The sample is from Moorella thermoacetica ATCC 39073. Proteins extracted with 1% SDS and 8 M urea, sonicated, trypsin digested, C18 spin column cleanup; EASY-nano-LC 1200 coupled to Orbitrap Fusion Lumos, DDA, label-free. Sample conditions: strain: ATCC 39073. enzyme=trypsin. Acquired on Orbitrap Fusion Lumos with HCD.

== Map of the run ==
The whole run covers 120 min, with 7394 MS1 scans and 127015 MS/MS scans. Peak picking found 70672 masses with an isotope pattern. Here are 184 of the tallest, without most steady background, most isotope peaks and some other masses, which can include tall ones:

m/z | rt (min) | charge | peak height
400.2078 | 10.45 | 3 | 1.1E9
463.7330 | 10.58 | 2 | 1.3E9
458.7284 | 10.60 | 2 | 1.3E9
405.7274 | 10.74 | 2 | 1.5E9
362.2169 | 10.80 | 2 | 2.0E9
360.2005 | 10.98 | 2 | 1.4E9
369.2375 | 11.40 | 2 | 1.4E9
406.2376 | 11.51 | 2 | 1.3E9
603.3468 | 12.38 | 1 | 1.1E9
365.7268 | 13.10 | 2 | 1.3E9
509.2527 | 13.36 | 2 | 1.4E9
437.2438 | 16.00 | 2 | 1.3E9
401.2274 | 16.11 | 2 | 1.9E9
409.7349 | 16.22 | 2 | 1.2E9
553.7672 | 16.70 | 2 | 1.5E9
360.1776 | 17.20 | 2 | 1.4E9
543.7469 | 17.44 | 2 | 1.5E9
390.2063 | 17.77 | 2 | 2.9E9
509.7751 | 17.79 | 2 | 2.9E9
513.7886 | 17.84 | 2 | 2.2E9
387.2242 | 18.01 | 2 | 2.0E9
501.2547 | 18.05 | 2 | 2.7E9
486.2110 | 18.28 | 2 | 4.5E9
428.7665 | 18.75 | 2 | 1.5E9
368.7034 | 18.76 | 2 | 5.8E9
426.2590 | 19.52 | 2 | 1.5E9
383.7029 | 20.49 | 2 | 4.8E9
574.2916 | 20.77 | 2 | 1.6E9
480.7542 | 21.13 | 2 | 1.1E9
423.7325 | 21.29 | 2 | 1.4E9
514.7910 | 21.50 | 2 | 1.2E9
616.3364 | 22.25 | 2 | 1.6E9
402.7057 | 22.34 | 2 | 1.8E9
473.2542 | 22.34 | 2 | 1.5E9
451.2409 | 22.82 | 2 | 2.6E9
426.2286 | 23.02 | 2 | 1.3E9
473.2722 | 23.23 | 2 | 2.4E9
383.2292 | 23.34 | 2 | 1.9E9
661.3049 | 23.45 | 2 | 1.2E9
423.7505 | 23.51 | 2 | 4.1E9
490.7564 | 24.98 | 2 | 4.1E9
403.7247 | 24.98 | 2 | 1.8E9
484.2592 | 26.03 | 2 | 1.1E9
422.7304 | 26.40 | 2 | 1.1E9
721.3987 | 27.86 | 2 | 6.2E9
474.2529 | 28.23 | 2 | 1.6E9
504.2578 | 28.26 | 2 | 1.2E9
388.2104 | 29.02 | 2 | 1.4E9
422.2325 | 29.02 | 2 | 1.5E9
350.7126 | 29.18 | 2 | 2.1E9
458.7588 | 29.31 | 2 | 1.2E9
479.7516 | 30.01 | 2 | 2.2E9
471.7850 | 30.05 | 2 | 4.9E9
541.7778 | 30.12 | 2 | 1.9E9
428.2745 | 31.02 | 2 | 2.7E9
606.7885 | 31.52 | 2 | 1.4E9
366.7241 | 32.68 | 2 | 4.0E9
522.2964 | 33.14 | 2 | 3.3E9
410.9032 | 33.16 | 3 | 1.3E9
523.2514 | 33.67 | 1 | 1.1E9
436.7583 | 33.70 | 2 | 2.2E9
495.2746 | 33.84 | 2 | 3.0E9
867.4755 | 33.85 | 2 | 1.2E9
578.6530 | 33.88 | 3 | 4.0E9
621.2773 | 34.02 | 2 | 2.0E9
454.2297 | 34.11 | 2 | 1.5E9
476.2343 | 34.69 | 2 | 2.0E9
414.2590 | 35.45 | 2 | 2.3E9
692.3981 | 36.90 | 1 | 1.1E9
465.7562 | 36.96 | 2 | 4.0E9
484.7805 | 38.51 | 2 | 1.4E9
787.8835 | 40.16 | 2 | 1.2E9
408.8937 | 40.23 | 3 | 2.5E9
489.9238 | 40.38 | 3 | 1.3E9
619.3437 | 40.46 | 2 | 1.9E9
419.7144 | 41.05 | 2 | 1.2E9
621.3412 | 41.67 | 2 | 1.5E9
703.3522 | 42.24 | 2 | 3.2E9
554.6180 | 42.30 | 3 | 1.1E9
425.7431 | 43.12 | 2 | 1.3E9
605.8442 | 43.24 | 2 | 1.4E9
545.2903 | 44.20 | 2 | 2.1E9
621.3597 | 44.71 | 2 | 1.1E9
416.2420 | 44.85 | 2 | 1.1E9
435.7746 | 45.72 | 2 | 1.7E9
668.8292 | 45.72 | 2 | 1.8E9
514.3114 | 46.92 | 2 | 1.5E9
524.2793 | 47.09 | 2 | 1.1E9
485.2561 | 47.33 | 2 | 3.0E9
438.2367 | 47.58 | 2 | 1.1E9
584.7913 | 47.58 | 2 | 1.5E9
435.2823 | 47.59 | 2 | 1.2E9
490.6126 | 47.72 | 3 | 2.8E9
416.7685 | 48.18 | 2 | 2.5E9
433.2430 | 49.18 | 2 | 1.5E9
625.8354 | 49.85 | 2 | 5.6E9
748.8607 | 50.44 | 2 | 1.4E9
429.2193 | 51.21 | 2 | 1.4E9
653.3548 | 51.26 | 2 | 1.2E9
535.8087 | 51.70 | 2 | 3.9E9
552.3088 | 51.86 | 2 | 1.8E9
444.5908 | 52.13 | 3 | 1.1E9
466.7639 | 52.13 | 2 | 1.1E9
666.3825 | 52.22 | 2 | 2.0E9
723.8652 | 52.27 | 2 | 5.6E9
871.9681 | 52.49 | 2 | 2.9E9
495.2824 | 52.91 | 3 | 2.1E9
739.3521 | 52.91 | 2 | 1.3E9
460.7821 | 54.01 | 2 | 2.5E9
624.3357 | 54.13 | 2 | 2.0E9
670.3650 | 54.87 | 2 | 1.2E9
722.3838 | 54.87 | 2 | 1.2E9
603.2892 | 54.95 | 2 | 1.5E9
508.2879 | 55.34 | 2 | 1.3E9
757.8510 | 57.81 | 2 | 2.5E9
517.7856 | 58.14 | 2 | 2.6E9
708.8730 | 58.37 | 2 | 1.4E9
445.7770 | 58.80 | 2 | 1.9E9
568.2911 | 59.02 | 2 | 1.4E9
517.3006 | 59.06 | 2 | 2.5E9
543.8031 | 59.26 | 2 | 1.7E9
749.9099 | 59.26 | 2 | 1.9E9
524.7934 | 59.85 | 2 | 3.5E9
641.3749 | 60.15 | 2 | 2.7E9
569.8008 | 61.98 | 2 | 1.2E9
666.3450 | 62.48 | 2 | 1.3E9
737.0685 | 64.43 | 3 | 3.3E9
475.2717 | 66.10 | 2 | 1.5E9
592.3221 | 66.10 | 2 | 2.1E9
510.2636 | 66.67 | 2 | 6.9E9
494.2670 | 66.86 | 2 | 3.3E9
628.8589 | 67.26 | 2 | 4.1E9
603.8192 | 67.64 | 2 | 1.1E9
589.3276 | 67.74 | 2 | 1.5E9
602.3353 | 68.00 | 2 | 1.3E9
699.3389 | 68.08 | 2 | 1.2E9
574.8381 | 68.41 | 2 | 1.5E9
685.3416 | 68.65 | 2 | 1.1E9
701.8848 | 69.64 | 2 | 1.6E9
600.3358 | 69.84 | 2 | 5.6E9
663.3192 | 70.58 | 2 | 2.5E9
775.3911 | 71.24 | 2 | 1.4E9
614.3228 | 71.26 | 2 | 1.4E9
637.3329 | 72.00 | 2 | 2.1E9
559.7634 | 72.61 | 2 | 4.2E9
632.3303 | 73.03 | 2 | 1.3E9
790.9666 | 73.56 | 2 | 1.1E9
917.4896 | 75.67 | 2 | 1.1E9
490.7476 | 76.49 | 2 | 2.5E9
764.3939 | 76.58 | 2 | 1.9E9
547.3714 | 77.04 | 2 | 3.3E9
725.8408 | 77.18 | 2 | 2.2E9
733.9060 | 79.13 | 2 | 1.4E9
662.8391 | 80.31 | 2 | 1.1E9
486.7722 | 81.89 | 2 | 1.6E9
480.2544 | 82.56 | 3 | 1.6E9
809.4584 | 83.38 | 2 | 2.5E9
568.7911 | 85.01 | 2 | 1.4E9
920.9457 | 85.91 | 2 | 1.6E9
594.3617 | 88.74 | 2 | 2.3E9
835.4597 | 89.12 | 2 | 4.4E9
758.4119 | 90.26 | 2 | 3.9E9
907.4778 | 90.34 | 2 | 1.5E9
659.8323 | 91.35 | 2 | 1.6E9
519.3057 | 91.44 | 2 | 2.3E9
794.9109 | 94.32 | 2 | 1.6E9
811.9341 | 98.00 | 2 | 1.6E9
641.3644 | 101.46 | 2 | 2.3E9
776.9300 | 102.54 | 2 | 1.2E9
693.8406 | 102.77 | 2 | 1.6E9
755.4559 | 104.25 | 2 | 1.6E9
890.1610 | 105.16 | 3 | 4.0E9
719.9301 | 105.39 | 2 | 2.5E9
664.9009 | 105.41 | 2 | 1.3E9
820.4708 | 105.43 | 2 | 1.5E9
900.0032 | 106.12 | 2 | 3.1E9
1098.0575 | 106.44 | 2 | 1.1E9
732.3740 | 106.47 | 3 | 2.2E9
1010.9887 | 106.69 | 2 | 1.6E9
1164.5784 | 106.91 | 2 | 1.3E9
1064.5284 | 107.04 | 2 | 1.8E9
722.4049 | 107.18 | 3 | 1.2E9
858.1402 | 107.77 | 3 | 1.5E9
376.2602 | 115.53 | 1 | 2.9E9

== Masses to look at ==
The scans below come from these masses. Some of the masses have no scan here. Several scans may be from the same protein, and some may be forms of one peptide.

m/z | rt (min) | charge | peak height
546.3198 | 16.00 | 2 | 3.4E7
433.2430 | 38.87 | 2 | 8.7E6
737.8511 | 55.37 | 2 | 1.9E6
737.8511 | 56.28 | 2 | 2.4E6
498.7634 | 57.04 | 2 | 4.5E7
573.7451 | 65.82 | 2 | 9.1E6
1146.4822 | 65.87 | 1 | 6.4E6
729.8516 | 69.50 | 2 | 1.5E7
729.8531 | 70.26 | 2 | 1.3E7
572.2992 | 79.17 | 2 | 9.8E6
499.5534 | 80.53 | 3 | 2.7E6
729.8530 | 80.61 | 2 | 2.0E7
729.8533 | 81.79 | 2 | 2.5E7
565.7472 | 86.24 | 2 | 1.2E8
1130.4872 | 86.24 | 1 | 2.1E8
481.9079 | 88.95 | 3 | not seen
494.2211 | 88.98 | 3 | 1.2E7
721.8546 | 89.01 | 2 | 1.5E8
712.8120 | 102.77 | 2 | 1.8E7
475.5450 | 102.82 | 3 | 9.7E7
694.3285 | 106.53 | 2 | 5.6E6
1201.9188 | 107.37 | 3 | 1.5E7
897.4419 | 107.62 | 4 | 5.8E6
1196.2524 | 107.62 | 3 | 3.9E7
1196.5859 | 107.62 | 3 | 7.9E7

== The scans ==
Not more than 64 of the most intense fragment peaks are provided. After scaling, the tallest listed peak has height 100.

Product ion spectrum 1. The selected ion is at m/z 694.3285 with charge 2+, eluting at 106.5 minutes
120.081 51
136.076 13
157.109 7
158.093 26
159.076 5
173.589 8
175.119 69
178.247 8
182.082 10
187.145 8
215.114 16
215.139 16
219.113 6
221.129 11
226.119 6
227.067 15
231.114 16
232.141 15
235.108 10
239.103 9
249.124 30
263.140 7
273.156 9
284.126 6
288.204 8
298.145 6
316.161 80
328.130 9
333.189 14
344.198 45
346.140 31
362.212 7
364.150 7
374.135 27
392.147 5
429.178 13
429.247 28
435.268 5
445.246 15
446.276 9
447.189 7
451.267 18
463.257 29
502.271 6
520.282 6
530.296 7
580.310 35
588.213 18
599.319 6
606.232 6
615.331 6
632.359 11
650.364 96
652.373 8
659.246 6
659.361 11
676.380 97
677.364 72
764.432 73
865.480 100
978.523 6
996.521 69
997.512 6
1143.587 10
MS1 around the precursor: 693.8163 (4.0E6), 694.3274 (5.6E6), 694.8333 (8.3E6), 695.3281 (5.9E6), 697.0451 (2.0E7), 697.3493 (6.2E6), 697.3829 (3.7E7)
Proposed peptides:
  EN[+0.9840]FMTAIEYLR (prob. 98%)
Source protein: Glutamate synthase (NADPH) GltB2 subunit (Moth_1179, Q2RJ96)
Matched peaks: 865.48 [y7]; 764.43 [y6]; 175.12 [y1]; 996.52 [y8]; 120.08 [immonium F]; 580.31 [y4]; 374.14 [b3-H2O]; 158.09 [y1-NH3]; 451.27 [y3]; 227.07 [b2-H2O]; 136.08 [immonium Y]; 1143.59 [y9]; 288.20 [y2]; 157.11 [y1-H2O]; 364.15 [a3]; 392.15 [b3]

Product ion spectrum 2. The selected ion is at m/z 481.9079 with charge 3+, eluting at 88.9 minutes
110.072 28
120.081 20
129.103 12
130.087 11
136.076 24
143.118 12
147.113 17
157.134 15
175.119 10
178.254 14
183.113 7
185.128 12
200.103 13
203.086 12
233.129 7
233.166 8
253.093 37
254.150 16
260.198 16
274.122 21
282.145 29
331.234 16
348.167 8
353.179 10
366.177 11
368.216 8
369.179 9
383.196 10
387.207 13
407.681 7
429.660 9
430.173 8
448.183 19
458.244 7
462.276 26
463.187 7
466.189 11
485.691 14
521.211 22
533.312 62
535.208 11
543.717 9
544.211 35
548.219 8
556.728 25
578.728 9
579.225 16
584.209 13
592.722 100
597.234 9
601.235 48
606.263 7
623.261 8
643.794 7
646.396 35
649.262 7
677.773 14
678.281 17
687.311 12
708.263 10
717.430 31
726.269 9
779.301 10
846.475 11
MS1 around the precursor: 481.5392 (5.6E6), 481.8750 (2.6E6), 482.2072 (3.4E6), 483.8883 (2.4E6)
Proposed peptides:
  TGSYGMEALAMAIK with an M+1 precursor (prob. 99%)
Source protein: Glutamate synthase (NADPH) GltB2 subunit (Moth_1179, Q2RJ96)
Matched peaks: 533.31 [y5]; 646.40 [y6]; 717.43 [y7]; 462.28 [y4]; 136.08 [immonium Y]; 274.12 [internal AMA]; 448.18 [b5-H2O]; 147.11 [y1]; 331.23 [y3]; 579.23 [b6-H2O]; 260.20 [y2]; 387.21 [internal ALAM]; 129.10 [y1-H2O]; 846.48 [y8]; 466.19 [b5]; 130.09 [y1-NH3]; 779.30 [b8-H2O]; 708.26 [b7-H2O]; 597.23 [b6]

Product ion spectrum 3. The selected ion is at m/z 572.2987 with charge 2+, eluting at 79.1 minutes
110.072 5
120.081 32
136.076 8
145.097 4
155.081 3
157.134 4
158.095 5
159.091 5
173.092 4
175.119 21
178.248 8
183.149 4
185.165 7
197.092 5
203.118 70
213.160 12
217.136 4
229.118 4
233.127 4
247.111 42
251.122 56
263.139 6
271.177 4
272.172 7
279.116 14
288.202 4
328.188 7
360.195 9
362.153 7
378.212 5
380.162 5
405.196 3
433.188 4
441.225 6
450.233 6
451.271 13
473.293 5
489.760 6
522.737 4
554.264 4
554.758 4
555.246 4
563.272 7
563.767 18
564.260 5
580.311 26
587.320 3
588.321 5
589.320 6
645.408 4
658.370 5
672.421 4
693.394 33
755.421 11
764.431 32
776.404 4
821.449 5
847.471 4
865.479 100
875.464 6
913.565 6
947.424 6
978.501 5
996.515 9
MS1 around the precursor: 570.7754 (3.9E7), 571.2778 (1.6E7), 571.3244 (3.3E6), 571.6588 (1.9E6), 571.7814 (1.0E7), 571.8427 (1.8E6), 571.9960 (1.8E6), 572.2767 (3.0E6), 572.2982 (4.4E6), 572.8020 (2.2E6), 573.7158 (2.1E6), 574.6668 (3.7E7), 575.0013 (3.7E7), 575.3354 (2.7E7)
Compared with scan 1, this peptide measures about 244.06 Da lighter. The peaks in common include that scan's y1, y2, y3, y4, y6, y7 and y8.
Proposed peptides:
  FMTAIEYLR (prob. 99%)
Source protein: Glutamate synthase (NADPH) GltB2 subunit (Moth_1179, Q2RJ96)
Matched peaks: 865.48 [y7]; 251.12 [a2]; 693.39 [y5]; 764.43 [y6]; 120.08 [immonium F]; 580.31 [y4]; 175.12 [y1]; 279.12 [b2]; 451.27 [y3]; 996.52 [y8]; 136.08 [immonium Y]; 362.15 [b3-H2O]; 489.76 [y8-H2O(2+)]; 158.10 [y1-NH3]; 978.50 [y8-H2O]; 380.16 [b3]; 433.19 [b4-H2O]; 145.10 [internal TA-CO]; 173.09 [internal TA]; 847.47 [y7-H2O]; 271.18 [y2-NH3]; 288.20 [y2]; 155.08 [internal TA-H2O]

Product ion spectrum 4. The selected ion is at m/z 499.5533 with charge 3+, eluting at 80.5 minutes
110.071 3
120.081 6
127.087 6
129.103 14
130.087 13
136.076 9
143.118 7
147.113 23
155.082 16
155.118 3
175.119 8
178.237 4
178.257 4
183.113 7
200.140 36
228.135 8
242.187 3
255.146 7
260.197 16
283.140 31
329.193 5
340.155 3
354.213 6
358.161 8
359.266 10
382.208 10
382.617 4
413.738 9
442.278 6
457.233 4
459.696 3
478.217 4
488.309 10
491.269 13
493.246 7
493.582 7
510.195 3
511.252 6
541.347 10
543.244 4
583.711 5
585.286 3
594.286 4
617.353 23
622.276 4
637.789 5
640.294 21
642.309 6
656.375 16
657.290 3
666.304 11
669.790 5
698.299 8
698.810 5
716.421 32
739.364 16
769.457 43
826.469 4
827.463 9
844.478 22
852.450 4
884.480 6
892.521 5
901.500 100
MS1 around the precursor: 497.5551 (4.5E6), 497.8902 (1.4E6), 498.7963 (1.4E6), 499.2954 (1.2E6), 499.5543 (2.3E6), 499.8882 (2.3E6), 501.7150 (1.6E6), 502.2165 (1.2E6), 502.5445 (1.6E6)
Proposed peptides:
  TGSYGMEALAM[+15.9949]AIK plus a calcium ion in place of two protons (+37.947 Da), site not determined (prob. 30%)
  TGSYGM[+15.9949]EALAMAIK plus a calcium ion in place of two protons (+37.947 Da), site not determined (prob. 10%)
  something unlisted (prob. 60%)
The doubt is over which residue is modified.
Source protein: Glutamate synthase (NADPH) GltB2 subunit (Moth_1179, Q2RJ96), if the peptide is right
Matched peaks for the leading candidate: 147.11 [y1]; 260.20 [y2]; 129.10 [y1-H2O]; 130.09 [y1-NH3]; 666.30 [y13-CH4SO(2+)]; 136.08 [immonium Y]; 698.30 [y13(2+)]; 637.79 [y12-CH4SO(2+)]; 669.79 [y12(2+)]; 478.22 [precursor-CH4SO(3+)]; 242.19 [y2-H2O]

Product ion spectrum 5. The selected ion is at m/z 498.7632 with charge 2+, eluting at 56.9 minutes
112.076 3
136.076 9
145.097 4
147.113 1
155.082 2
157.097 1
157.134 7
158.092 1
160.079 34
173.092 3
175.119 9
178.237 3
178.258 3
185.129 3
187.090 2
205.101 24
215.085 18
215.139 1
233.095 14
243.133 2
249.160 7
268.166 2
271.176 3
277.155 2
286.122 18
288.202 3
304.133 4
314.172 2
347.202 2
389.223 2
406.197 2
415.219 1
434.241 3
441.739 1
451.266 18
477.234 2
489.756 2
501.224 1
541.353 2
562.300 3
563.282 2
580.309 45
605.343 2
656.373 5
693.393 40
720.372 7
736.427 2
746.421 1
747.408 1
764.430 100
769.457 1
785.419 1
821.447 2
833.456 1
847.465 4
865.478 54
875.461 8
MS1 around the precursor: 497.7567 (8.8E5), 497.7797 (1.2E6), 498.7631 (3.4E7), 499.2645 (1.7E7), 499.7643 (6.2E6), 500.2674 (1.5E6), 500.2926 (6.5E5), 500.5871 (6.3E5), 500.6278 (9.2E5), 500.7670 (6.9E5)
Relative to scan 3, the neutral mass is about 147.07 Da lighter. The peaks in common include that scan's y1, y2, y3, y4, y5, y6 and y7. Moved by the same mass: scan 3's b3 to 233.10 (b2 here).
Proposed peptides:
  MTAIEYLR (prob. 99%)
Source protein: Glutamate synthase (NADPH) GltB2 subunit (Moth_1179, Q2RJ96)
Matched peaks: 764.43 [y6]; 865.48 [y7]; 580.31 [y4]; 693.39 [y5]; 205.10 [a2]; 451.27 [y3]; 215.09 [b2-H2O]; 286.12 [b3-H2O]; 233.10 [b2]; 175.12 [y1]; 136.08 [immonium Y]; 157.13 [internal AI-CO]; 249.16 [internal YL-CO]; 304.13 [b3]; 847.47 [y7-H2O]; 145.10 [internal TA-CO]; 173.09 [internal TA]; 288.20 [y2]; 562.30 [y4-H2O]; 271.18 [y2-NH3]; 185.13 [internal AI]; 434.24 [y3-NH3]; 477.23 [internal AIEY]; 243.13 [internal IE]; 347.20 [y5(2+)]; 563.28 [y4-NH3]; 314.17 [internal AIE]; 406.20 [internal IEY]; 489.76 [precursor-H2O(2+)]; 277.16 [internal YL]; 155.08 [internal TA-H2O]; 158.09 [y1-NH3]; 746.42 [y6-H2O]; 215.14 [internal IE-CO]; 415.22 [internal TAIE]; 747.41 [y6-NH3]

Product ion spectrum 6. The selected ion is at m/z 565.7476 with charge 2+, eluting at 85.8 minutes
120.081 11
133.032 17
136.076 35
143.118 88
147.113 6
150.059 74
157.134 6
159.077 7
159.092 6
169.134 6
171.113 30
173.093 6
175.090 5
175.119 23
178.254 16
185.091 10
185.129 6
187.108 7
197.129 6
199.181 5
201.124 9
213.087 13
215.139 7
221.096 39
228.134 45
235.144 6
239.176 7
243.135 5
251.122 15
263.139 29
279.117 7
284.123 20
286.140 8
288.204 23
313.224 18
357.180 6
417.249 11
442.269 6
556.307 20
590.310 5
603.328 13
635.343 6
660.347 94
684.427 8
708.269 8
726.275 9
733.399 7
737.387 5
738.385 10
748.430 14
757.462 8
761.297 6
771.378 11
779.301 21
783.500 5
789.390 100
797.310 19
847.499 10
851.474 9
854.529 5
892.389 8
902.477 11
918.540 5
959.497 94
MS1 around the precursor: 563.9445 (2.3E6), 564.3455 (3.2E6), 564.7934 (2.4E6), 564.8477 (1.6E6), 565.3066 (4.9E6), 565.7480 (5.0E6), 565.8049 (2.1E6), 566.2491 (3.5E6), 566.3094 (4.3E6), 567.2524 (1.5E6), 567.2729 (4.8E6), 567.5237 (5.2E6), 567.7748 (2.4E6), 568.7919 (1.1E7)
Proposed peptides:
  TGSYGMEALAM (prob. 99%)
Source protein: Glutamate synthase (NADPH) GltB2 subunit (Moth_1179, Q2RJ96)
Matched peaks: 150.06 [y1]; 221.10 [y2]; 136.08 [immonium Y]; 779.30 [b8-H2O]; 797.31 [b8]; 726.28 [b7]; 708.27 [b7-H2O]; 892.39 [b9-H2O]; 159.08 [b2]

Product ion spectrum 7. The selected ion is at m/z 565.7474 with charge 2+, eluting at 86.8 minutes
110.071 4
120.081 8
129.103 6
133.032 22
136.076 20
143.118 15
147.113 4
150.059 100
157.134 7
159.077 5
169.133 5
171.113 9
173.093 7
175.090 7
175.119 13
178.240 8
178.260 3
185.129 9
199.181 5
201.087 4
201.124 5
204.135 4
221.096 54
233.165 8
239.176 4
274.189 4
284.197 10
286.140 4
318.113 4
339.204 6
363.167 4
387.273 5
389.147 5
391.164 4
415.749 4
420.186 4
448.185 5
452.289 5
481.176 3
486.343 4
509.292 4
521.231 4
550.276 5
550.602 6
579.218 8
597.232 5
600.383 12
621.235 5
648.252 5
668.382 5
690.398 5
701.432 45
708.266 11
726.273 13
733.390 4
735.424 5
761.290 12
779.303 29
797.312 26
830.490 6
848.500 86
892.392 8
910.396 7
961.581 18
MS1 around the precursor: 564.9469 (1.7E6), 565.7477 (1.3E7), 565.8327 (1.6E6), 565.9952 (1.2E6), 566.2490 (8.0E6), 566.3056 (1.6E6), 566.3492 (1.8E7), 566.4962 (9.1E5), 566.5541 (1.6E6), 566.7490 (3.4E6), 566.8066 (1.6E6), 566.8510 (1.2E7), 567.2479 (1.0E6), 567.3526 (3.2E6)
The same precursor as scan 6. Recurring here: scan 6's b2, b7, b8, y1 and y2.
Proposed peptides:
  TGSYGMEALAM (prob. 99%)
Source protein: Glutamate synthase (NADPH) GltB2 subunit (Moth_1179, Q2RJ96)
Matched peaks: 150.06 [y1]; 221.10 [y2]; 779.30 [b8-H2O]; 797.31 [b8]; 136.08 [immonium Y]; 726.27 [b7]; 708.27 [b7-H2O]; 892.39 [b9-H2O]; 579.22 [b6-H2O]; 910.40 [b9]; 448.19 [b5-H2O]; 389.15 [internal GMEA]; 597.23 [b6]; 159.08 [b2]; 391.16 [b4-H2O]; 318.11 [internal GME]; 481.18 [internal YGME]

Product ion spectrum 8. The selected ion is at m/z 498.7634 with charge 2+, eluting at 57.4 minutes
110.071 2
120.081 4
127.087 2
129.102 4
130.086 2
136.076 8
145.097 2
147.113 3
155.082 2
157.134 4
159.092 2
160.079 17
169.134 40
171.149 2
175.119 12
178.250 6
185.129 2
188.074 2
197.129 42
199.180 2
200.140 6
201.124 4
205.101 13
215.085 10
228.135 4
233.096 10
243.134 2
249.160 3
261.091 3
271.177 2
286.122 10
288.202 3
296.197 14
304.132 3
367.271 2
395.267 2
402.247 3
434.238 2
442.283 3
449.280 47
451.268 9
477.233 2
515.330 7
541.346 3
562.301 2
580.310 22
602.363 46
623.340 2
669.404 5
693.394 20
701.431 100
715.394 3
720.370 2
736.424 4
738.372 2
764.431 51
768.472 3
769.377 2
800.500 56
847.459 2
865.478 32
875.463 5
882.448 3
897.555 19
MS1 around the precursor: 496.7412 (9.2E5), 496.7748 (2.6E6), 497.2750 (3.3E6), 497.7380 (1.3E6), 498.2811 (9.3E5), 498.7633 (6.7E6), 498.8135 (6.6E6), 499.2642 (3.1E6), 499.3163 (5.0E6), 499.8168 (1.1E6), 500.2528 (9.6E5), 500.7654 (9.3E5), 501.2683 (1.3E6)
Same precursor as scan 5. Recurring here: scan 5's b3, y1, y2, y3, y4, y5, y6 and y7.
Proposed peptides:
  MTAIEYLR (prob. 99%)
Source protein: Glutamate synthase (NADPH) GltB2 subunit (Moth_1179, Q2RJ96)
Matched peaks: 764.43 [y6]; 865.48 [y7]; 580.31 [y4]; 693.39 [y5]; 205.10 [a2]; 175.12 [y1]; 286.12 [b3-H2O]; 233.10 [b2]; 215.09 [b2-H2O]; 451.27 [y3]; 136.08 [immonium Y]; 288.20 [y2]; 304.13 [b3]; 271.18 [y2-NH3]; 477.23 [internal AIEY]; 562.30 [y4-H2O]; 434.24 [y3-NH3]

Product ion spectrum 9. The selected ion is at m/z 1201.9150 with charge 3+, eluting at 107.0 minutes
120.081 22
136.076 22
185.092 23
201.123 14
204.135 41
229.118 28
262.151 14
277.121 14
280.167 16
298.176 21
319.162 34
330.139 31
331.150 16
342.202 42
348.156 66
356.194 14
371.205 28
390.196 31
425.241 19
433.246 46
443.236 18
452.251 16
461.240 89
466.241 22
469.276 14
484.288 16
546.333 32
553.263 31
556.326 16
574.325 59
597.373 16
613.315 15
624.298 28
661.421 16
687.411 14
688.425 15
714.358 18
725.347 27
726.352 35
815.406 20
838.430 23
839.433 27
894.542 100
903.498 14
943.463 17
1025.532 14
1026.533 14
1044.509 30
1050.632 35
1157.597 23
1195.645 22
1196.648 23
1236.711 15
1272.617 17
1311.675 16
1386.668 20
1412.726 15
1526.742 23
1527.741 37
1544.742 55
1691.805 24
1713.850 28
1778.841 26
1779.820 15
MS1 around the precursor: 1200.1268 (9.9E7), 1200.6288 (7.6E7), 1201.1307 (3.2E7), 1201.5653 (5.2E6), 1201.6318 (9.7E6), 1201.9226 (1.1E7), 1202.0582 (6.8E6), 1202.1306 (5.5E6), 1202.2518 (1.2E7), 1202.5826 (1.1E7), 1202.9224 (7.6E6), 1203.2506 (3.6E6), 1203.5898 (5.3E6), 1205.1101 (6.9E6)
Proposed peptides:
  LDLLTVDGSGGGTGMSPWNMM[+15.9949]ETWGVPSILLHSK with an M+1 precursor (prob. 30%)
  LDLLTVDGSGGGTGMSPWNM[+15.9949]METWGVPSILLHSK with an M+1 precursor (prob. 25%)
  LDLLTVDGSGGGTGM[+15.9949]SPWNMMETWGVPSILLHSK with an M+1 precursor (prob. 25%)
  LDLLTVDGSGGGTGMSPWN[+0.9840]M[+15.9949]METWGVPSILLHSK (prob. 10%)
Source protein: Glutamate synthase (NADPH) GltB2 subunit (Moth_1179, Q2RJ96)
Matched peaks for the leading candidate: 894.54 [y8]; 342.20 [b3]; 1050.63 [y10]; 371.21 [y3]; 229.12 [b2]; 597.37 [y5]; 484.29 [y4]; 1236.71 [y11]; 201.12 [a2]

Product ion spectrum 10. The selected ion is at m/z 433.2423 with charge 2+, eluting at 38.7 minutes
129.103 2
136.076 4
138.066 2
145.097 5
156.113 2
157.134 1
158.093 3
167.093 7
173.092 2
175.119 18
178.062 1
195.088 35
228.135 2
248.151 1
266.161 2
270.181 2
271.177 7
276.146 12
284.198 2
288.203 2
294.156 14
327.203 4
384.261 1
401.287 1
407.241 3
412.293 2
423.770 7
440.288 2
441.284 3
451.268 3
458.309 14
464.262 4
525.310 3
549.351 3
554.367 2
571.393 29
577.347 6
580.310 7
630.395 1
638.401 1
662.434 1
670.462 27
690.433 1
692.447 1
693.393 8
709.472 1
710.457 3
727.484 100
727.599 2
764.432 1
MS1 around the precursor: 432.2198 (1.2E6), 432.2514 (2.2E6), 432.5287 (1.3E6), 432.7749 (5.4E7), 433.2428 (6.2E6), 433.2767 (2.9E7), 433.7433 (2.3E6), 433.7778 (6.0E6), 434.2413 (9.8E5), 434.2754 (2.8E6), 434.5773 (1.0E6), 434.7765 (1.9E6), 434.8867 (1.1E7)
Relative to scan 5, the neutral mass is about 131.04 Da lighter. Shared peaks include that scan's y1, y2, y3, y4, y5 and y6. Moved by the same mass: scan 5's b3 to 173.09 (b2 here).
Proposed peptides:
  TAIEYLR (prob. 99%)
Source protein: Glutamate synthase (NADPH) GltB2 subunit (Moth_1179, Q2RJ96)
Matched peaks: 175.12 [y1]; 693.39 [y5]; 580.31 [y4]; 271.18 [y2-NH3]; 145.10 [a2]; 136.08 [immonium Y]; 451.27 [y3]; 158.09 [y1-NH3]; 173.09 [b2]; 288.20 [y2]; 764.43 [y6]

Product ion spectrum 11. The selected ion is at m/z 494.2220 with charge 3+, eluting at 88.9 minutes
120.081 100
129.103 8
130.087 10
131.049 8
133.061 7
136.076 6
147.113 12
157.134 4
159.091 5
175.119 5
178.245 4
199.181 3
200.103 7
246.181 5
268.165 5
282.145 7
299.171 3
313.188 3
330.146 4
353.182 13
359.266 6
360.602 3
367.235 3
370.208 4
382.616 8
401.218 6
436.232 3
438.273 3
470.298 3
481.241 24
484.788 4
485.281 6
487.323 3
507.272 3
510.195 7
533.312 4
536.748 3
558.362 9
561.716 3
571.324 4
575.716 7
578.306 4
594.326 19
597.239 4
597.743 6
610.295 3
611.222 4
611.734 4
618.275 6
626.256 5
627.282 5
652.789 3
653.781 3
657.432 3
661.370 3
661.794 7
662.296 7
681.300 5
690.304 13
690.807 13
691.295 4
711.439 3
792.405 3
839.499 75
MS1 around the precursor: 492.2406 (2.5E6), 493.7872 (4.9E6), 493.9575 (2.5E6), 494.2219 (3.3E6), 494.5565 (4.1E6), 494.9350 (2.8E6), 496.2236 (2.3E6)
Proposed peptides:
  TGSYGMEALAMAIK and a calcium ion in place of two protons (+37.947 Da), position not fixed by the fragments (prob. 40%)
  something unlisted (prob. 60%)
Source protein: Glutamate synthase (NADPH) GltB2 subunit (Moth_1179, Q2RJ96), if the peptide is right
Matched peaks: 690.81 [y13(2+)+i]; 690.30 [y13(2+)]; 147.11 [y1]; 130.09 [y1-NH3]; 129.10 [y1-H2O]; 662.30 [y12(2+)+i]; 661.79 [y12(2+)]; 136.08 [immonium Y]; 618.28 [y11(2+)]; 681.30 [y13-H2O(2+)]; 597.24 [b6]; 533.31 [y5]; 652.79 [y12-H2O(2+)]; 536.75 [y10(2+)]

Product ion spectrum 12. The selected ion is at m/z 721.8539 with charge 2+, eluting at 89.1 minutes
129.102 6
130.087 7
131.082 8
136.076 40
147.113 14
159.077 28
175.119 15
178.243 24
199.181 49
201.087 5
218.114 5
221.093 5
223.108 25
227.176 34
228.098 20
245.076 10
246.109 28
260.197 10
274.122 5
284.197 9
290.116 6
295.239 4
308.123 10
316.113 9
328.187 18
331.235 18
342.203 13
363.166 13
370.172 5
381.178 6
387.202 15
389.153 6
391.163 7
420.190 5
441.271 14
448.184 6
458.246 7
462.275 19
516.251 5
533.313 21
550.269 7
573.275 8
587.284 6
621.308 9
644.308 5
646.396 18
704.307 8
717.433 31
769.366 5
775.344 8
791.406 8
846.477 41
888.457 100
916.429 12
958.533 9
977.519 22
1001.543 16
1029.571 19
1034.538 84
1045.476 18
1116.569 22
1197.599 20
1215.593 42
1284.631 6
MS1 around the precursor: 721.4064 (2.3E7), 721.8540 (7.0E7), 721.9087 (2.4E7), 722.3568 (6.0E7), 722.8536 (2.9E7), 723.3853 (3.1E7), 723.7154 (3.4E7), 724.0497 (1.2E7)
Against scan 6, the neutral mass is about 312.21 Da heavier. Recurring here: that scan's b2. Shifted by that mass: scan 6's y1 to 462.28 (y4 here), y2 to 533.31 (y5 here).
Proposed peptides:
  TGSYGMEALAMAIK (prob. 99%)
Source protein: Glutamate synthase (NADPH) GltB2 subunit (Moth_1179, Q2RJ96)
Matched peaks: 1034.54 [y10]; 846.48 [y8]; 136.08 [immonium Y]; 717.43 [y7]; 246.11 [b3]; 159.08 [b2]; 977.52 [y9]; 533.31 [y5]; 1197.60 [y11]; 228.10 [b3-H2O]; 462.28 [y4]; 331.24 [y3]; 646.40 [y6]; 147.11 [y1]; 308.12 [internal GSY]; 260.20 [y2]; 131.08 [a2]; 130.09 [y1-NH3]; 391.16 [b4-H2O]; 389.15 [internal GMEA]; 1284.63 [y12]; 290.12 [internal GSY-H2O]; 129.10 [y1-H2O]; 448.18 [b5-H2O]; 274.12 [internal AMA]; 218.11 [a3]; 221.09 [internal YG]; 201.09 [internal EA]
Likely co-fragmented peptide: LLVDLPAVAYPDR/2 at m/z 721.41, with 175.12 [y1]; 227.18 [b2]; 387.20 [y3]; 441.27 [b4]; 791.41 [y7]; 888.46 [y8]; 1001.54 [y9]; 1116.57 [y10]

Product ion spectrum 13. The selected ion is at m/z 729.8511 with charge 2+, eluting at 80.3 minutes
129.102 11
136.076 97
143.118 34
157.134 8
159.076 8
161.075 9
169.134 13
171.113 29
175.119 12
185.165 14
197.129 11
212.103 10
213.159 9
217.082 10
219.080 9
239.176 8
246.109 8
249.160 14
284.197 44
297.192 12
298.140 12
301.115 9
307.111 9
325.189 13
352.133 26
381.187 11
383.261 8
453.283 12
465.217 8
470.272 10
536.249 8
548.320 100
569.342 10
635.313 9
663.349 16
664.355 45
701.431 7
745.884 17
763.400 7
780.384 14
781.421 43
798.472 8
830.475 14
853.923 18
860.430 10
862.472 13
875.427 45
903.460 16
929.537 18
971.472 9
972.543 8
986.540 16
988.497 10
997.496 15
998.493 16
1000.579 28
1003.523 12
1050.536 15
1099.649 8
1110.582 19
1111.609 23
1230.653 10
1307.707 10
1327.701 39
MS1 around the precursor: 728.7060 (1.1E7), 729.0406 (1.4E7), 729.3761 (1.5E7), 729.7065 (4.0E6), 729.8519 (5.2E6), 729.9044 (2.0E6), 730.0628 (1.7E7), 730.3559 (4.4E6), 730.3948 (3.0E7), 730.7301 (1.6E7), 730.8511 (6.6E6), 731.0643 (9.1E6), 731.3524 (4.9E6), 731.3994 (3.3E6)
Compared with scan 12, this peptide measures about 15.99 Da heavier. The peaks in common include that scan's b2 and b3. Moved by the same mass: that scan's y8 to 862.47, y10 to 1050.54.
Proposed peptides:
  TGSYGMEALAM[+15.9949]AIK (prob. 85%)
  something unlisted (prob. 15%)
Source protein: Glutamate synthase (NADPH) GltB2 subunit (Moth_1179, Q2RJ96)
Matched peaks: 136.08 [immonium Y]; 986.54 [y10-CH4SO]; 1050.54 [y10]; 862.47 [y8]; 129.10 [y1-H2O]; 159.08 [b2]; 798.47 [y8-CH4SO]; 246.11 [b3]
Likely co-fragmented peptide: GILVVSEYPGGLKPDDPIYR/3 at m/z 730.06, with 171.11 [b2]; 175.12 [y1]; 284.20 [b3]; 548.32 [y4]; 663.35 [y5]; 875.43 [y7]; 1003.52 [y8]; 1230.65 [y11]; 1327.70 [y12]

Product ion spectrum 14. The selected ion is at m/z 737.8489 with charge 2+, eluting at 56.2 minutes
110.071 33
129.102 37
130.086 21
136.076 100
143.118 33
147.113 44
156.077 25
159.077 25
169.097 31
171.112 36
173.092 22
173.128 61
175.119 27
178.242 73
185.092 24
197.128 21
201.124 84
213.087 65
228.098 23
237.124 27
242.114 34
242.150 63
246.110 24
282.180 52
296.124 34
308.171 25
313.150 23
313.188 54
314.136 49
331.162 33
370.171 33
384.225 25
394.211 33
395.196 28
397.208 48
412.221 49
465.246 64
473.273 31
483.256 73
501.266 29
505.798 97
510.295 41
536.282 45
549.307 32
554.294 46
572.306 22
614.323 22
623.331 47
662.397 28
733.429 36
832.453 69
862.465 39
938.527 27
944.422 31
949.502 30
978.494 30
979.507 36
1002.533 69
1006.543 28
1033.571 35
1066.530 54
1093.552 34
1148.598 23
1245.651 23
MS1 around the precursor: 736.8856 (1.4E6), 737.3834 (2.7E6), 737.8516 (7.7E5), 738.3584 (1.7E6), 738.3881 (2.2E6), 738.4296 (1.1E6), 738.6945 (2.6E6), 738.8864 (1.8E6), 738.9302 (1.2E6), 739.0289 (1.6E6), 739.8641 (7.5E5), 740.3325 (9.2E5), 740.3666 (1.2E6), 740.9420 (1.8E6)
Against scan 13, this peptide measures about 16.00 Da heavier. The peaks in common include that scan's b2, b3 and y8. Shifted by that mass: scan 13's y10 to 1066.53.
Proposed peptides:
  TGSYGM[+15.9949]EALAM[+15.9949]AIK (prob. 99%)
Source protein: Glutamate synthase (NADPH) GltB2 subunit (Moth_1179, Q2RJ96)
Matched peaks: 136.08 [immonium Y]; 1002.53 [y10-CH4SO]; 1066.53 [y10]; 147.11 [y1]; 862.47 [y8]; 129.10 [y1-H2O]; 733.43 [y7]; 549.31 [y5]; 662.40 [y6]; 159.08 [b2]; 246.11 [b3]; 228.10 [b3-H2O]; 130.09 [y1-NH3]

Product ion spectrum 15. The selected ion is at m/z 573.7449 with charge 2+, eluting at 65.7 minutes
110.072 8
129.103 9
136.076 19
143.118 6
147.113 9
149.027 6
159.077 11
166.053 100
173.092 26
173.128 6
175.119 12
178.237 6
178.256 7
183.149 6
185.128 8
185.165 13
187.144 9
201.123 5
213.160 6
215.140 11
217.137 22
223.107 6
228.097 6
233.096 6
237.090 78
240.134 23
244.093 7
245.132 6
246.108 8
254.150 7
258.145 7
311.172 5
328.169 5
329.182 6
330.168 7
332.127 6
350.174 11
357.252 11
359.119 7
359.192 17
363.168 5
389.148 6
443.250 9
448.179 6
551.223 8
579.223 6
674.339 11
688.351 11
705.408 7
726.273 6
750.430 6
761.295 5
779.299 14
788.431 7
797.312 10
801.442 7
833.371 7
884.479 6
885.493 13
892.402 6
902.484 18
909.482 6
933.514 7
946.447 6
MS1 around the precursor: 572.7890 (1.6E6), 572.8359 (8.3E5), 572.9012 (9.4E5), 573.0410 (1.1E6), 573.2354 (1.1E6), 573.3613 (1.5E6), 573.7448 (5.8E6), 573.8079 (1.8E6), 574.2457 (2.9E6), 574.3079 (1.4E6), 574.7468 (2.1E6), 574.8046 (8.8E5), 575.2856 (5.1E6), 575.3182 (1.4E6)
Relative to scan 6, the neutral mass is about 15.99 Da heavier. The peaks in common include that scan's b2, b7 and b8. Shifted by that mass: scan 6's y1 to 166.05, y2 to 237.09.
Proposed peptides:
  TGSYGMEALAM[+15.9949] (prob. 99%)
Source protein: Glutamate synthase (NADPH) GltB2 subunit (Moth_1179, Q2RJ96)
Matched peaks: 166.05 [y1]; 237.09 [y2]; 173.09 [y2-CH4SO]; 136.08 [immonium Y]; 779.30 [b8-H2O]; 350.17 [y3]; 159.08 [b2]; 797.31 [b8]; 246.11 [b3]; 389.15 [internal GMEA]; 332.13 [internal MEA]; 448.18 [b5-H2O]; 579.22 [b6-H2O]; 726.27 [b7]; 228.10 [b3-H2O]

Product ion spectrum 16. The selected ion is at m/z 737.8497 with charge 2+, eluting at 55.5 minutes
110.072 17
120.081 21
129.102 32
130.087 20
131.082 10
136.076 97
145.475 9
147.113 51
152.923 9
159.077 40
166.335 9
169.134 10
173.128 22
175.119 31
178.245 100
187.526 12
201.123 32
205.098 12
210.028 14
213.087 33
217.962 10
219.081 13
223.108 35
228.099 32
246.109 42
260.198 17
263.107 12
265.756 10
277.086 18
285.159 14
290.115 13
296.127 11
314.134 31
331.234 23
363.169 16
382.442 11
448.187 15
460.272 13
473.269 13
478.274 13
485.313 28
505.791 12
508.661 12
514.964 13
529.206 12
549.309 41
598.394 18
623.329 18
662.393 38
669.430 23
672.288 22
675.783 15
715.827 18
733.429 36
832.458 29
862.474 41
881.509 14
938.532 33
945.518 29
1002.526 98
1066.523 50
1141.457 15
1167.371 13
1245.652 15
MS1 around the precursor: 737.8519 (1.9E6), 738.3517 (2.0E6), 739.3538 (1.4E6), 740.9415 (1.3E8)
Same precursor as scan 14. The peaks in common include that scan's b2, b3, y1, y5, y6, y7, y8 and y10.
Proposed peptides:
  TGSYGM[+15.9949]EALAM[+15.9949]AIK (prob. 99%)
Source protein: Glutamate synthase (NADPH) GltB2 subunit (Moth_1179, Q2RJ96)
Matched peaks: 1002.53 [y10-CH4SO]; 136.08 [immonium Y]; 147.11 [y1]; 1066.52 [y10]; 246.11 [b3]; 549.31 [y5]; 862.47 [y8]; 159.08 [b2]; 662.39 [y6]; 733.43 [y7]; 129.10 [y1-H2O]; 228.10 [b3-H2O]; 485.31 [y5-CH4SO]; 331.23 [y3]; 669.43 [y7-CH4SO]; 130.09 [y1-NH3]; 598.39 [y6-CH4SO]; 260.20 [y2]; 448.19 [b5-H2O]; 478.27 [y4]; 290.12 [internal AM[+15.9949]A]; 131.08 [a2]

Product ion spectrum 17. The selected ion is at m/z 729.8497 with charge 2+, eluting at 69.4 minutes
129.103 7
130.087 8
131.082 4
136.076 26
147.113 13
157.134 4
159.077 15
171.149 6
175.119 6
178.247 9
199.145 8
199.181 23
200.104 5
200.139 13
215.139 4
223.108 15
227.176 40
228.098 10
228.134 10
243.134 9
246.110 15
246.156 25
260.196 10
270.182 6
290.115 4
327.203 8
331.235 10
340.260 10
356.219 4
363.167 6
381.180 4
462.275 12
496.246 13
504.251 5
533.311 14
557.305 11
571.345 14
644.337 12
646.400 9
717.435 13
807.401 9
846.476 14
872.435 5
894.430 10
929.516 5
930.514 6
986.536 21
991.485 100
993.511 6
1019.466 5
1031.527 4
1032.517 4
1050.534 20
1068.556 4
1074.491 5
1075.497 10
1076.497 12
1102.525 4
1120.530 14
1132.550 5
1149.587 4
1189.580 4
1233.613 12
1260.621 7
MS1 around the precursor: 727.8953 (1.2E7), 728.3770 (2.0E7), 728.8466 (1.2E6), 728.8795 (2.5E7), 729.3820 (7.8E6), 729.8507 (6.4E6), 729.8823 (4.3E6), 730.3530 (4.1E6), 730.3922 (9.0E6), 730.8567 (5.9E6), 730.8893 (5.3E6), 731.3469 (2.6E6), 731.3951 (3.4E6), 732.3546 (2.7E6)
Same precursor as scan 13, but 11 min earlier. A modification may sit on another residue here, which would move the fragments between the two sites. Recurring here: that scan's b2, b3 and y10.
Proposed peptides:
  TGSYGM[+15.9949]EALAMAIK (prob. 99%)
Source protein: Glutamate synthase (NADPH) GltB2 subunit (Moth_1179, Q2RJ96)
Matched peaks: 136.08 [immonium Y]; 986.54 [y10-CH4SO]; 1050.53 [y10]; 159.08 [b2]; 246.11 [b3]; 533.31 [y5]; 846.48 [y8]; 147.11 [y1]; 717.44 [y7]; 462.28 [y4]; 331.24 [y3]; 260.20 [y2]; 228.10 [b3-H2O]; 646.40 [y6]; 130.09 [y1-NH3]; 129.10 [y1-H2O]; 930.51 [y9-CH4SO+i]; 993.51 [y9]; 929.52 [y9-CH4SO]; 1032.52 [y10-H2O]; 131.08 [a2]
Likely co-fragmented peptide: LLLEPSYSPVDAR/2 at m/z 730.39, with 175.12 [y1]; 227.18 [b2]; 246.16 [y2]; 340.26 [b3]; 557.31 [y5]; 644.34 [y6]; 807.40 [y7]; 894.43 [y8]; 991.49 [y9]; 1120.53 [y10]; 1233.61 [y11]

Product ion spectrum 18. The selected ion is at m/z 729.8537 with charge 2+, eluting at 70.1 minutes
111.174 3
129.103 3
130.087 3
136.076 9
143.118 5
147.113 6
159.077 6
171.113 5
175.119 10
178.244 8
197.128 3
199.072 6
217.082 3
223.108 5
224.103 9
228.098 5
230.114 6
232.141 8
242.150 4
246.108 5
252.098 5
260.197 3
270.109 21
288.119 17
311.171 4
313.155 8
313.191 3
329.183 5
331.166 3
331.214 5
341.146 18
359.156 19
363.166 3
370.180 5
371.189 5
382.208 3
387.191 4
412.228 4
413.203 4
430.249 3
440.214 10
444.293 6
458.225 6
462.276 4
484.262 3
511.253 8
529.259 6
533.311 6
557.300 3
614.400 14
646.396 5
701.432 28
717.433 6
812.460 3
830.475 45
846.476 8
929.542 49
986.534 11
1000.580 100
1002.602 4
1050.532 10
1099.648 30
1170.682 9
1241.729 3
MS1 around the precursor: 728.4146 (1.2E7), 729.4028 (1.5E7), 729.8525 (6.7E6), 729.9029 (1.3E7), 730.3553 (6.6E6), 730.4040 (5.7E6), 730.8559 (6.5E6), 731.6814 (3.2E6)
Same precursor as scan 13, but 10 min earlier. A modification may sit on another residue here, which would move the fragments between the two sites. Shared peaks include that scan's b2, b3 and y10.
Proposed peptides:
  TGSYGM[+15.9949]EALAMAIK (prob. 90%)
Source protein: Glutamate synthase (NADPH) GltB2 subunit (Moth_1179, Q2RJ96)
Matched peaks: 986.53 [y10-CH4SO]; 1050.53 [y10]; 136.08 [immonium Y]; 846.48 [y8]; 159.08 [b2]; 533.31 [y5]; 717.43 [y7]; 147.11 [y1]; 246.11 [b3]; 228.10 [b3-H2O]; 646.40 [y6]; 462.28 [y4]; 260.20 [y2]; 129.10 [y1-H2O]; 130.09 [y1-NH3]
Likely co-fragmented peptide: ESAAVAVESGLIVGR/2 at m/z 729.40, with 175.12 [y1]; 217.08 [b2]; 232.14 [y2]; 288.12 [b3]; 359.16 [b4]; 444.29 [y4]; 458.23 [b5]; 529.26 [b6]; 614.40 [y6]; 701.43 [y7]; 830.48 [y8]; 929.54 [y9]; 1000.58 [y10]; 1099.65 [y11]; 1170.68 [y12]; 1241.73 [y13]

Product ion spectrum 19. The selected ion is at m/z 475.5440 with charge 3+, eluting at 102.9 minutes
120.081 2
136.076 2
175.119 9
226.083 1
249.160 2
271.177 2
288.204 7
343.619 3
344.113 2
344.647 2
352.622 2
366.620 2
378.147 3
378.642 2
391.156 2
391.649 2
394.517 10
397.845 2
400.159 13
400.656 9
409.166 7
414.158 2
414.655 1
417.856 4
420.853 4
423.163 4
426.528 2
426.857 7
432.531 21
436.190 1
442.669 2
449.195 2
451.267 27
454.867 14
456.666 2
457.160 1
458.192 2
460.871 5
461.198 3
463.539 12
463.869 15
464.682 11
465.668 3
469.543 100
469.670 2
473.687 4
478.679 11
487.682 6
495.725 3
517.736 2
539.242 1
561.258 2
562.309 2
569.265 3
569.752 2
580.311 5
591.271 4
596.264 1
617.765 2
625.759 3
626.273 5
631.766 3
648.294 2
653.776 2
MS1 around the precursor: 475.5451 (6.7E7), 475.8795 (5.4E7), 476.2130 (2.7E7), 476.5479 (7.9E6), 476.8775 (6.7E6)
Compared with scan 1, this peptide measures about 36.97 Da heavier. Recurring here: that scan's y1, y2 and y3.
Proposed peptides:
  ENFMTAIEYLR plus a calcium ion in place of two protons (+37.947 Da), site not determined (prob. 90%)
Source protein: Glutamate synthase (NADPH) GltB2 subunit (Moth_1179, Q2RJ96)
Matched peaks: 469.54 [precursor-H2O(3+)]; 451.27 [y3]; 432.53 [y10(3+)]; 394.52 [y9(3+)]; 175.12 [y1]; 288.20 [y2]; 591.27 [y9(2+)]; 120.08 [immonium F]; 517.74 [y8(2+)]; 648.29 [y10(2+)]; 136.08 [immonium Y]; 271.18 [y2-NH3]; 226.08 [b2-H2O]

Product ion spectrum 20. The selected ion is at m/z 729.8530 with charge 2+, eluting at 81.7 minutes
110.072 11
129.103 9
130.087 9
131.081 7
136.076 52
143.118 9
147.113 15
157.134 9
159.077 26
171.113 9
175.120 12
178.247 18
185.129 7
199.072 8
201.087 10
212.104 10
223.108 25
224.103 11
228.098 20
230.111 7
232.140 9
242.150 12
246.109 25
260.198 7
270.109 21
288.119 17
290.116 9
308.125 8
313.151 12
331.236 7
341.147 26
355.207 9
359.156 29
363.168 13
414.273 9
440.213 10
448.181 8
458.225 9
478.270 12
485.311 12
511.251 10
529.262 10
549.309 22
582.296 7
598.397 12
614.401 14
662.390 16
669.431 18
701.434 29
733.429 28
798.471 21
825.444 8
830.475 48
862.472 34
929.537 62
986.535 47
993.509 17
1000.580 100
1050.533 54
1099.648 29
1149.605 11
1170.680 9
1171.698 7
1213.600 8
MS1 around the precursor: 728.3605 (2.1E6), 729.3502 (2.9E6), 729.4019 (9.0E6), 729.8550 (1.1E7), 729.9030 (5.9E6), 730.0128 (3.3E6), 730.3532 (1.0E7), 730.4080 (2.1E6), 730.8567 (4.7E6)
Same precursor as scan 18, but 12 min later. A modification may sit on another residue here, which would move the fragments between the two sites. The peaks in common include scan 18's b2, b3, y1, y2 and y10.
Proposed peptides:
  TGSYGMEALAM[+15.9949]AIK (prob. 99%)
Source protein: Glutamate synthase (NADPH) GltB2 subunit (Moth_1179, Q2RJ96)
Matched peaks: 1050.53 [y10]; 136.08 [immonium Y]; 986.54 [y10-CH4SO]; 862.47 [y8]; 733.43 [y7]; 159.08 [b2]; 246.11 [b3]; 549.31 [y5]; 798.47 [y8-CH4SO]; 228.10 [b3-H2O]; 669.43 [y7-CH4SO]; 993.51 [y9]; 662.39 [y6]; 147.11 [y1]; 478.27 [y4]; 598.40 [y6-CH4SO]; 485.31 [y5-CH4SO]; 1149.61 [y11-CH4SO]; 290.12 [internal AM[+15.9949]A]; 130.09 [y1-NH3]; 414.27 [y4-CH4SO]; 129.10 [y1-H2O]; 308.13 [internal GSY]; 1213.60 [y11]; 448.18 [b5-H2O]; 131.08 [a2]; 260.20 [y2]; 331.24 [y3]
Likely co-fragmented peptide: ESAAVAVESGLIVGR/2 at m/z 729.40, with 175.12 [y1]; 232.14 [y2]; 288.12 [b3]; 359.16 [b4]; 458.23 [b5]; 529.26 [b6]; 614.40 [y6]; 701.43 [y7]; 830.48 [y8]; 929.54 [y9]; 1000.58 [y10]; 1099.65 [y11]; 1170.68 [y12]

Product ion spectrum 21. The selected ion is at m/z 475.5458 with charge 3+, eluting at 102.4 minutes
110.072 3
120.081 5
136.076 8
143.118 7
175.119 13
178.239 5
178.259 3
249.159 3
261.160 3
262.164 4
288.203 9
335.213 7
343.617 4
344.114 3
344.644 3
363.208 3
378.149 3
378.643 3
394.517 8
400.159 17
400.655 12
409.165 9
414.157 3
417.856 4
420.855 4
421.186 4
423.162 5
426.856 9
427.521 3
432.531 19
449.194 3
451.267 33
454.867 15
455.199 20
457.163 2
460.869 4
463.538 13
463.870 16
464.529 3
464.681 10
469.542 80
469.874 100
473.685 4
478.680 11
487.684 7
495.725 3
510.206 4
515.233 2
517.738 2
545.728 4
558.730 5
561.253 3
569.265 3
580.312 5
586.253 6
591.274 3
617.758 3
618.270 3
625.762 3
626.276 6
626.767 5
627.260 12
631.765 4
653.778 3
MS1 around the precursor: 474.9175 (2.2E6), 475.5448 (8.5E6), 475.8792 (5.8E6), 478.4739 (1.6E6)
The same neutral mass and time as scan 19, whose y2, y3, y8(2+), y9(2+), y9(3+) and y10(3+) recur. So this is probably the same peptide, though this scan can't settle it alone.
Proposed peptides: no peptide assigned

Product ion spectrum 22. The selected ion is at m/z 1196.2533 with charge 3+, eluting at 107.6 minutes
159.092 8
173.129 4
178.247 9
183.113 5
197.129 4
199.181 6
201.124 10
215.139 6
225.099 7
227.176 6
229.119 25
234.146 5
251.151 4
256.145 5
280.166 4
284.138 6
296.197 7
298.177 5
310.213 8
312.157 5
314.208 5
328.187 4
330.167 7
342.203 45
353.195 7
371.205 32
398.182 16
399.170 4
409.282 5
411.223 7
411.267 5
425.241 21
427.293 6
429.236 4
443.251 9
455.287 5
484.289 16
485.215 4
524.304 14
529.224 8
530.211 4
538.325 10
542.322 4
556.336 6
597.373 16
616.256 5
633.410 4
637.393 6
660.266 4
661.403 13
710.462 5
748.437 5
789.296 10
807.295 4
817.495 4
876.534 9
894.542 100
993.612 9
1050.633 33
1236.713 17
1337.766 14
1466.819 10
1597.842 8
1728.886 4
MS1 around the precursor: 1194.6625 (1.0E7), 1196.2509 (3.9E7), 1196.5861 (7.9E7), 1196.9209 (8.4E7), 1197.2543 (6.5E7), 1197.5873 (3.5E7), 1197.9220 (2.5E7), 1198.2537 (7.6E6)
Proposed peptides:
  LDLLTVDGSGGGTGMSPWNMMETWGVPSILLHSK (prob. 99%)
Source protein: Glutamate synthase (NADPH) GltB2 subunit (Moth_1179, Q2RJ96)
Matched peaks: 894.54 [y8]; 342.20 [b3]; 1050.63 [y10]; 371.21 [y3]; 229.12 [b2]; 1236.71 [y11]; 597.37 [y5]; 398.18 [internal PWN]; 484.29 [y4]; 1337.77 [y12]; 661.40 [internal PSILLH]; 538.33 [b5-H2O]; 201.12 [a2]; 876.53 [y8-H2O]; 993.61 [y9]; 443.25 [internal DLLT]; 1597.84 [y14]; 529.22 [internal PWNM]; 159.09 [immonium W]; 225.10 [internal HS]; 353.20 [y3-H2O]; 215.14 [internal LT]; 427.29 [a4]; 637.39 [b6-H2O]; 284.14 [internal PW]; 556.34 [b5]; 199.18 [internal LL-CO]; 227.18 [internal LL]; 234.15 [y2]; 455.29 [b4]; 256.15 [internal PW-CO]; 314.21 [a3]; 298.18 [internal PSI]; 710.46 [y6]; 251.15 [internal LH]; 197.13 [internal VP]; 429.24 [internal LTVD]; 1728.89 [y15]; 280.17 [internal PSI-H2O]; 485.22 [internal SPWN]; 660.27 [internal PWNMM]

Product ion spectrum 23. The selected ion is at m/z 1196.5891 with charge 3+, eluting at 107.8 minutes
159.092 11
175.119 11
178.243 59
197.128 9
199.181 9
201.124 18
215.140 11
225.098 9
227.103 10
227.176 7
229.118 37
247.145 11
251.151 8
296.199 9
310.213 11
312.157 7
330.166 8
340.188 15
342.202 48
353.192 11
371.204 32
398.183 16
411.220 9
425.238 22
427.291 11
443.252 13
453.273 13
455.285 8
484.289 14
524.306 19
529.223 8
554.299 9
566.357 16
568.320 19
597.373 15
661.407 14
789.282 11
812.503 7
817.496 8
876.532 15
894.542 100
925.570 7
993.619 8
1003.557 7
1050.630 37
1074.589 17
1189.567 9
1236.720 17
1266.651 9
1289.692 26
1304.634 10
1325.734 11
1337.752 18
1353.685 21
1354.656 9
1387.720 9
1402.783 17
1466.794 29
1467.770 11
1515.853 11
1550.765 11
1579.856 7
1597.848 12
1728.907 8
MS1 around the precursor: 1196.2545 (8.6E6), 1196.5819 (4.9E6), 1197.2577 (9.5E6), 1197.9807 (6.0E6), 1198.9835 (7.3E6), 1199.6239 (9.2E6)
Proposed peptides:
  LDLLTVDGSGGGTGMSPWNMMETWGVPSILLHSK with an M+1 precursor (prob. 85%)
  something unlisted (prob. 15%)
Source protein: Glutamate synthase (NADPH) GltB2 subunit (Moth_1179, Q2RJ96)
Matched peaks: 894.54 [y8]; 342.20 [b3]; 1050.63 [y10]; 229.12 [b2]; 371.20 [y3]; 1466.79 [y13]; 201.12 [a2]; 1337.75 [y12]; 1236.72 [y11]; 398.18 [internal PWN]; 597.37 [y5]; 876.53 [y8-H2O]; 484.29 [y4]; 661.41 [internal PSILLH]; 443.25 [internal DLLT]; 1597.85 [y14]; 353.19 [y3-H2O]; 427.29 [a4]; 159.09 [immonium W]; 215.14 [internal LT]; 197.13 [internal VP]; 199.18 [internal LL-CO]; 225.10 [internal HS]; 455.29 [b4]; 993.62 [y9]; 251.15 [internal LH]; 529.22 [internal PWNM]; 1728.91 [y15]; 1579.86 [y14-H2O]; 227.18 [internal LL]

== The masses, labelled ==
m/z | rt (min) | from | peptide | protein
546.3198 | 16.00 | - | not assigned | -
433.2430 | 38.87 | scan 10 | TAIEYLR | Glutamate synthase (NADPH) GltB2 subunit (Q2RJ96)
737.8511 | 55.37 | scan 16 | TGSYGM[+15.9949]EALAM[+15.9949]AIK | Glutamate synthase (NADPH) GltB2 subunit (Q2RJ96)
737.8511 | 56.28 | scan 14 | TGSYGM[+15.9949]EALAM[+15.9949]AIK | Glutamate synthase (NADPH) GltB2 subunit (Q2RJ96)
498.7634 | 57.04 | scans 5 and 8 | MTAIEYLR | Glutamate synthase (NADPH) GltB2 subunit (Q2RJ96)
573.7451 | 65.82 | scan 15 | TGSYGMEALAM[+15.9949] | Glutamate synthase (NADPH) GltB2 subunit (Q2RJ96)
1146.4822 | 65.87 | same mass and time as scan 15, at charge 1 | TGSYGMEALAM[+15.9949] | Glutamate synthase (NADPH) GltB2 subunit (Q2RJ96)
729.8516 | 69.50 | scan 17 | TGSYGM[+15.9949]EALAMAIK | Glutamate synthase (NADPH) GltB2 subunit (Q2RJ96)
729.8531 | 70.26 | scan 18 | TGSYGM[+15.9949]EALAMAIK | Glutamate synthase (NADPH) GltB2 subunit (Q2RJ96)
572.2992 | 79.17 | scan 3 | FMTAIEYLR | Glutamate synthase (NADPH) GltB2 subunit (Q2RJ96)
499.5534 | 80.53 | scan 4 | TGSYGMEALAM[+15.9949]AIK + a calcium ion in place of two protons (+37.947 Da) (site open) (only a guess) | Glutamate synthase (NADPH) GltB2 subunit (Q2RJ96), if the peptide is right
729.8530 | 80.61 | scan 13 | TGSYGMEALAM[+15.9949]AIK | Glutamate synthase (NADPH) GltB2 subunit (Q2RJ96)
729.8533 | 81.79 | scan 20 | TGSYGMEALAM[+15.9949]AIK | Glutamate synthase (NADPH) GltB2 subunit (Q2RJ96)
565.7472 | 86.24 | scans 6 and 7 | TGSYGMEALAM | Glutamate synthase (NADPH) GltB2 subunit (Q2RJ96)
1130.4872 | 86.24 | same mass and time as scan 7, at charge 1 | TGSYGMEALAM | Glutamate synthase (NADPH) GltB2 subunit (Q2RJ96)
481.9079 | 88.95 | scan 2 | TGSYGMEALAMAIK with an M+1 precursor | Glutamate synthase (NADPH) GltB2 subunit (Q2RJ96)
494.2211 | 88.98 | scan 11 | TGSYGMEALAMAIK and a calcium ion in place of two protons (+37.947 Da), position not fixed by the fragments (only a guess) | Glutamate synthase (NADPH) GltB2 subunit (Q2RJ96), if the peptide is right
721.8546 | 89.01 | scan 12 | TGSYGMEALAMAIK | Glutamate synthase (NADPH) GltB2 subunit (Q2RJ96)
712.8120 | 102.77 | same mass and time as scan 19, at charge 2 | ENFMTAIEYLR with a calcium ion in place of two protons (+37.947 Da); the site is not settled | Glutamate synthase (NADPH) GltB2 subunit (Q2RJ96)
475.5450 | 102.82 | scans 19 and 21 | ENFMTAIEYLR with a calcium ion in place of two protons (+37.947 Da) (unlocalised) | Glutamate synthase (NADPH) GltB2 subunit (Q2RJ96)
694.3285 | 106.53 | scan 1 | EN[+0.9840]FMTAIEYLR | Glutamate synthase (NADPH) GltB2 subunit (Q2RJ96)
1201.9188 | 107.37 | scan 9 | LDLLTVDGSGGGTGMSPWNMM[+15.9949]ETWGVPSILLHSK with an M+1 precursor (modification uncertain) | Glutamate synthase (NADPH) GltB2 subunit (Q2RJ96)
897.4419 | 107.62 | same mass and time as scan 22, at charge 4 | LDLLTVDGSGGGTGMSPWNMMETWGVPSILLHSK | Glutamate synthase (NADPH) GltB2 subunit (Q2RJ96)
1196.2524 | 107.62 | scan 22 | LDLLTVDGSGGGTGMSPWNMMETWGVPSILLHSK | Glutamate synthase (NADPH) GltB2 subunit (Q2RJ96)
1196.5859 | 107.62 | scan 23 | LDLLTVDGSGGGTGMSPWNMMETWGVPSILLHSK with an M+1 precursor | Glutamate synthase (NADPH) GltB2 subunit (Q2RJ96)

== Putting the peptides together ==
- Scans 1, 2, 3, 5, 6, 7, 8, 9, 10, 12, 13, 14, 15, 16, 17, 18, 19, 20, 22 and 23: 7 peptides of Glutamate synthase (NADPH) GltB2 subunit (Moth_1179, Q2RJ96). These scans cover residues 292-302, 313-326 and 333-366 of its 546 residues. Scans 4 and 11 may belong here too.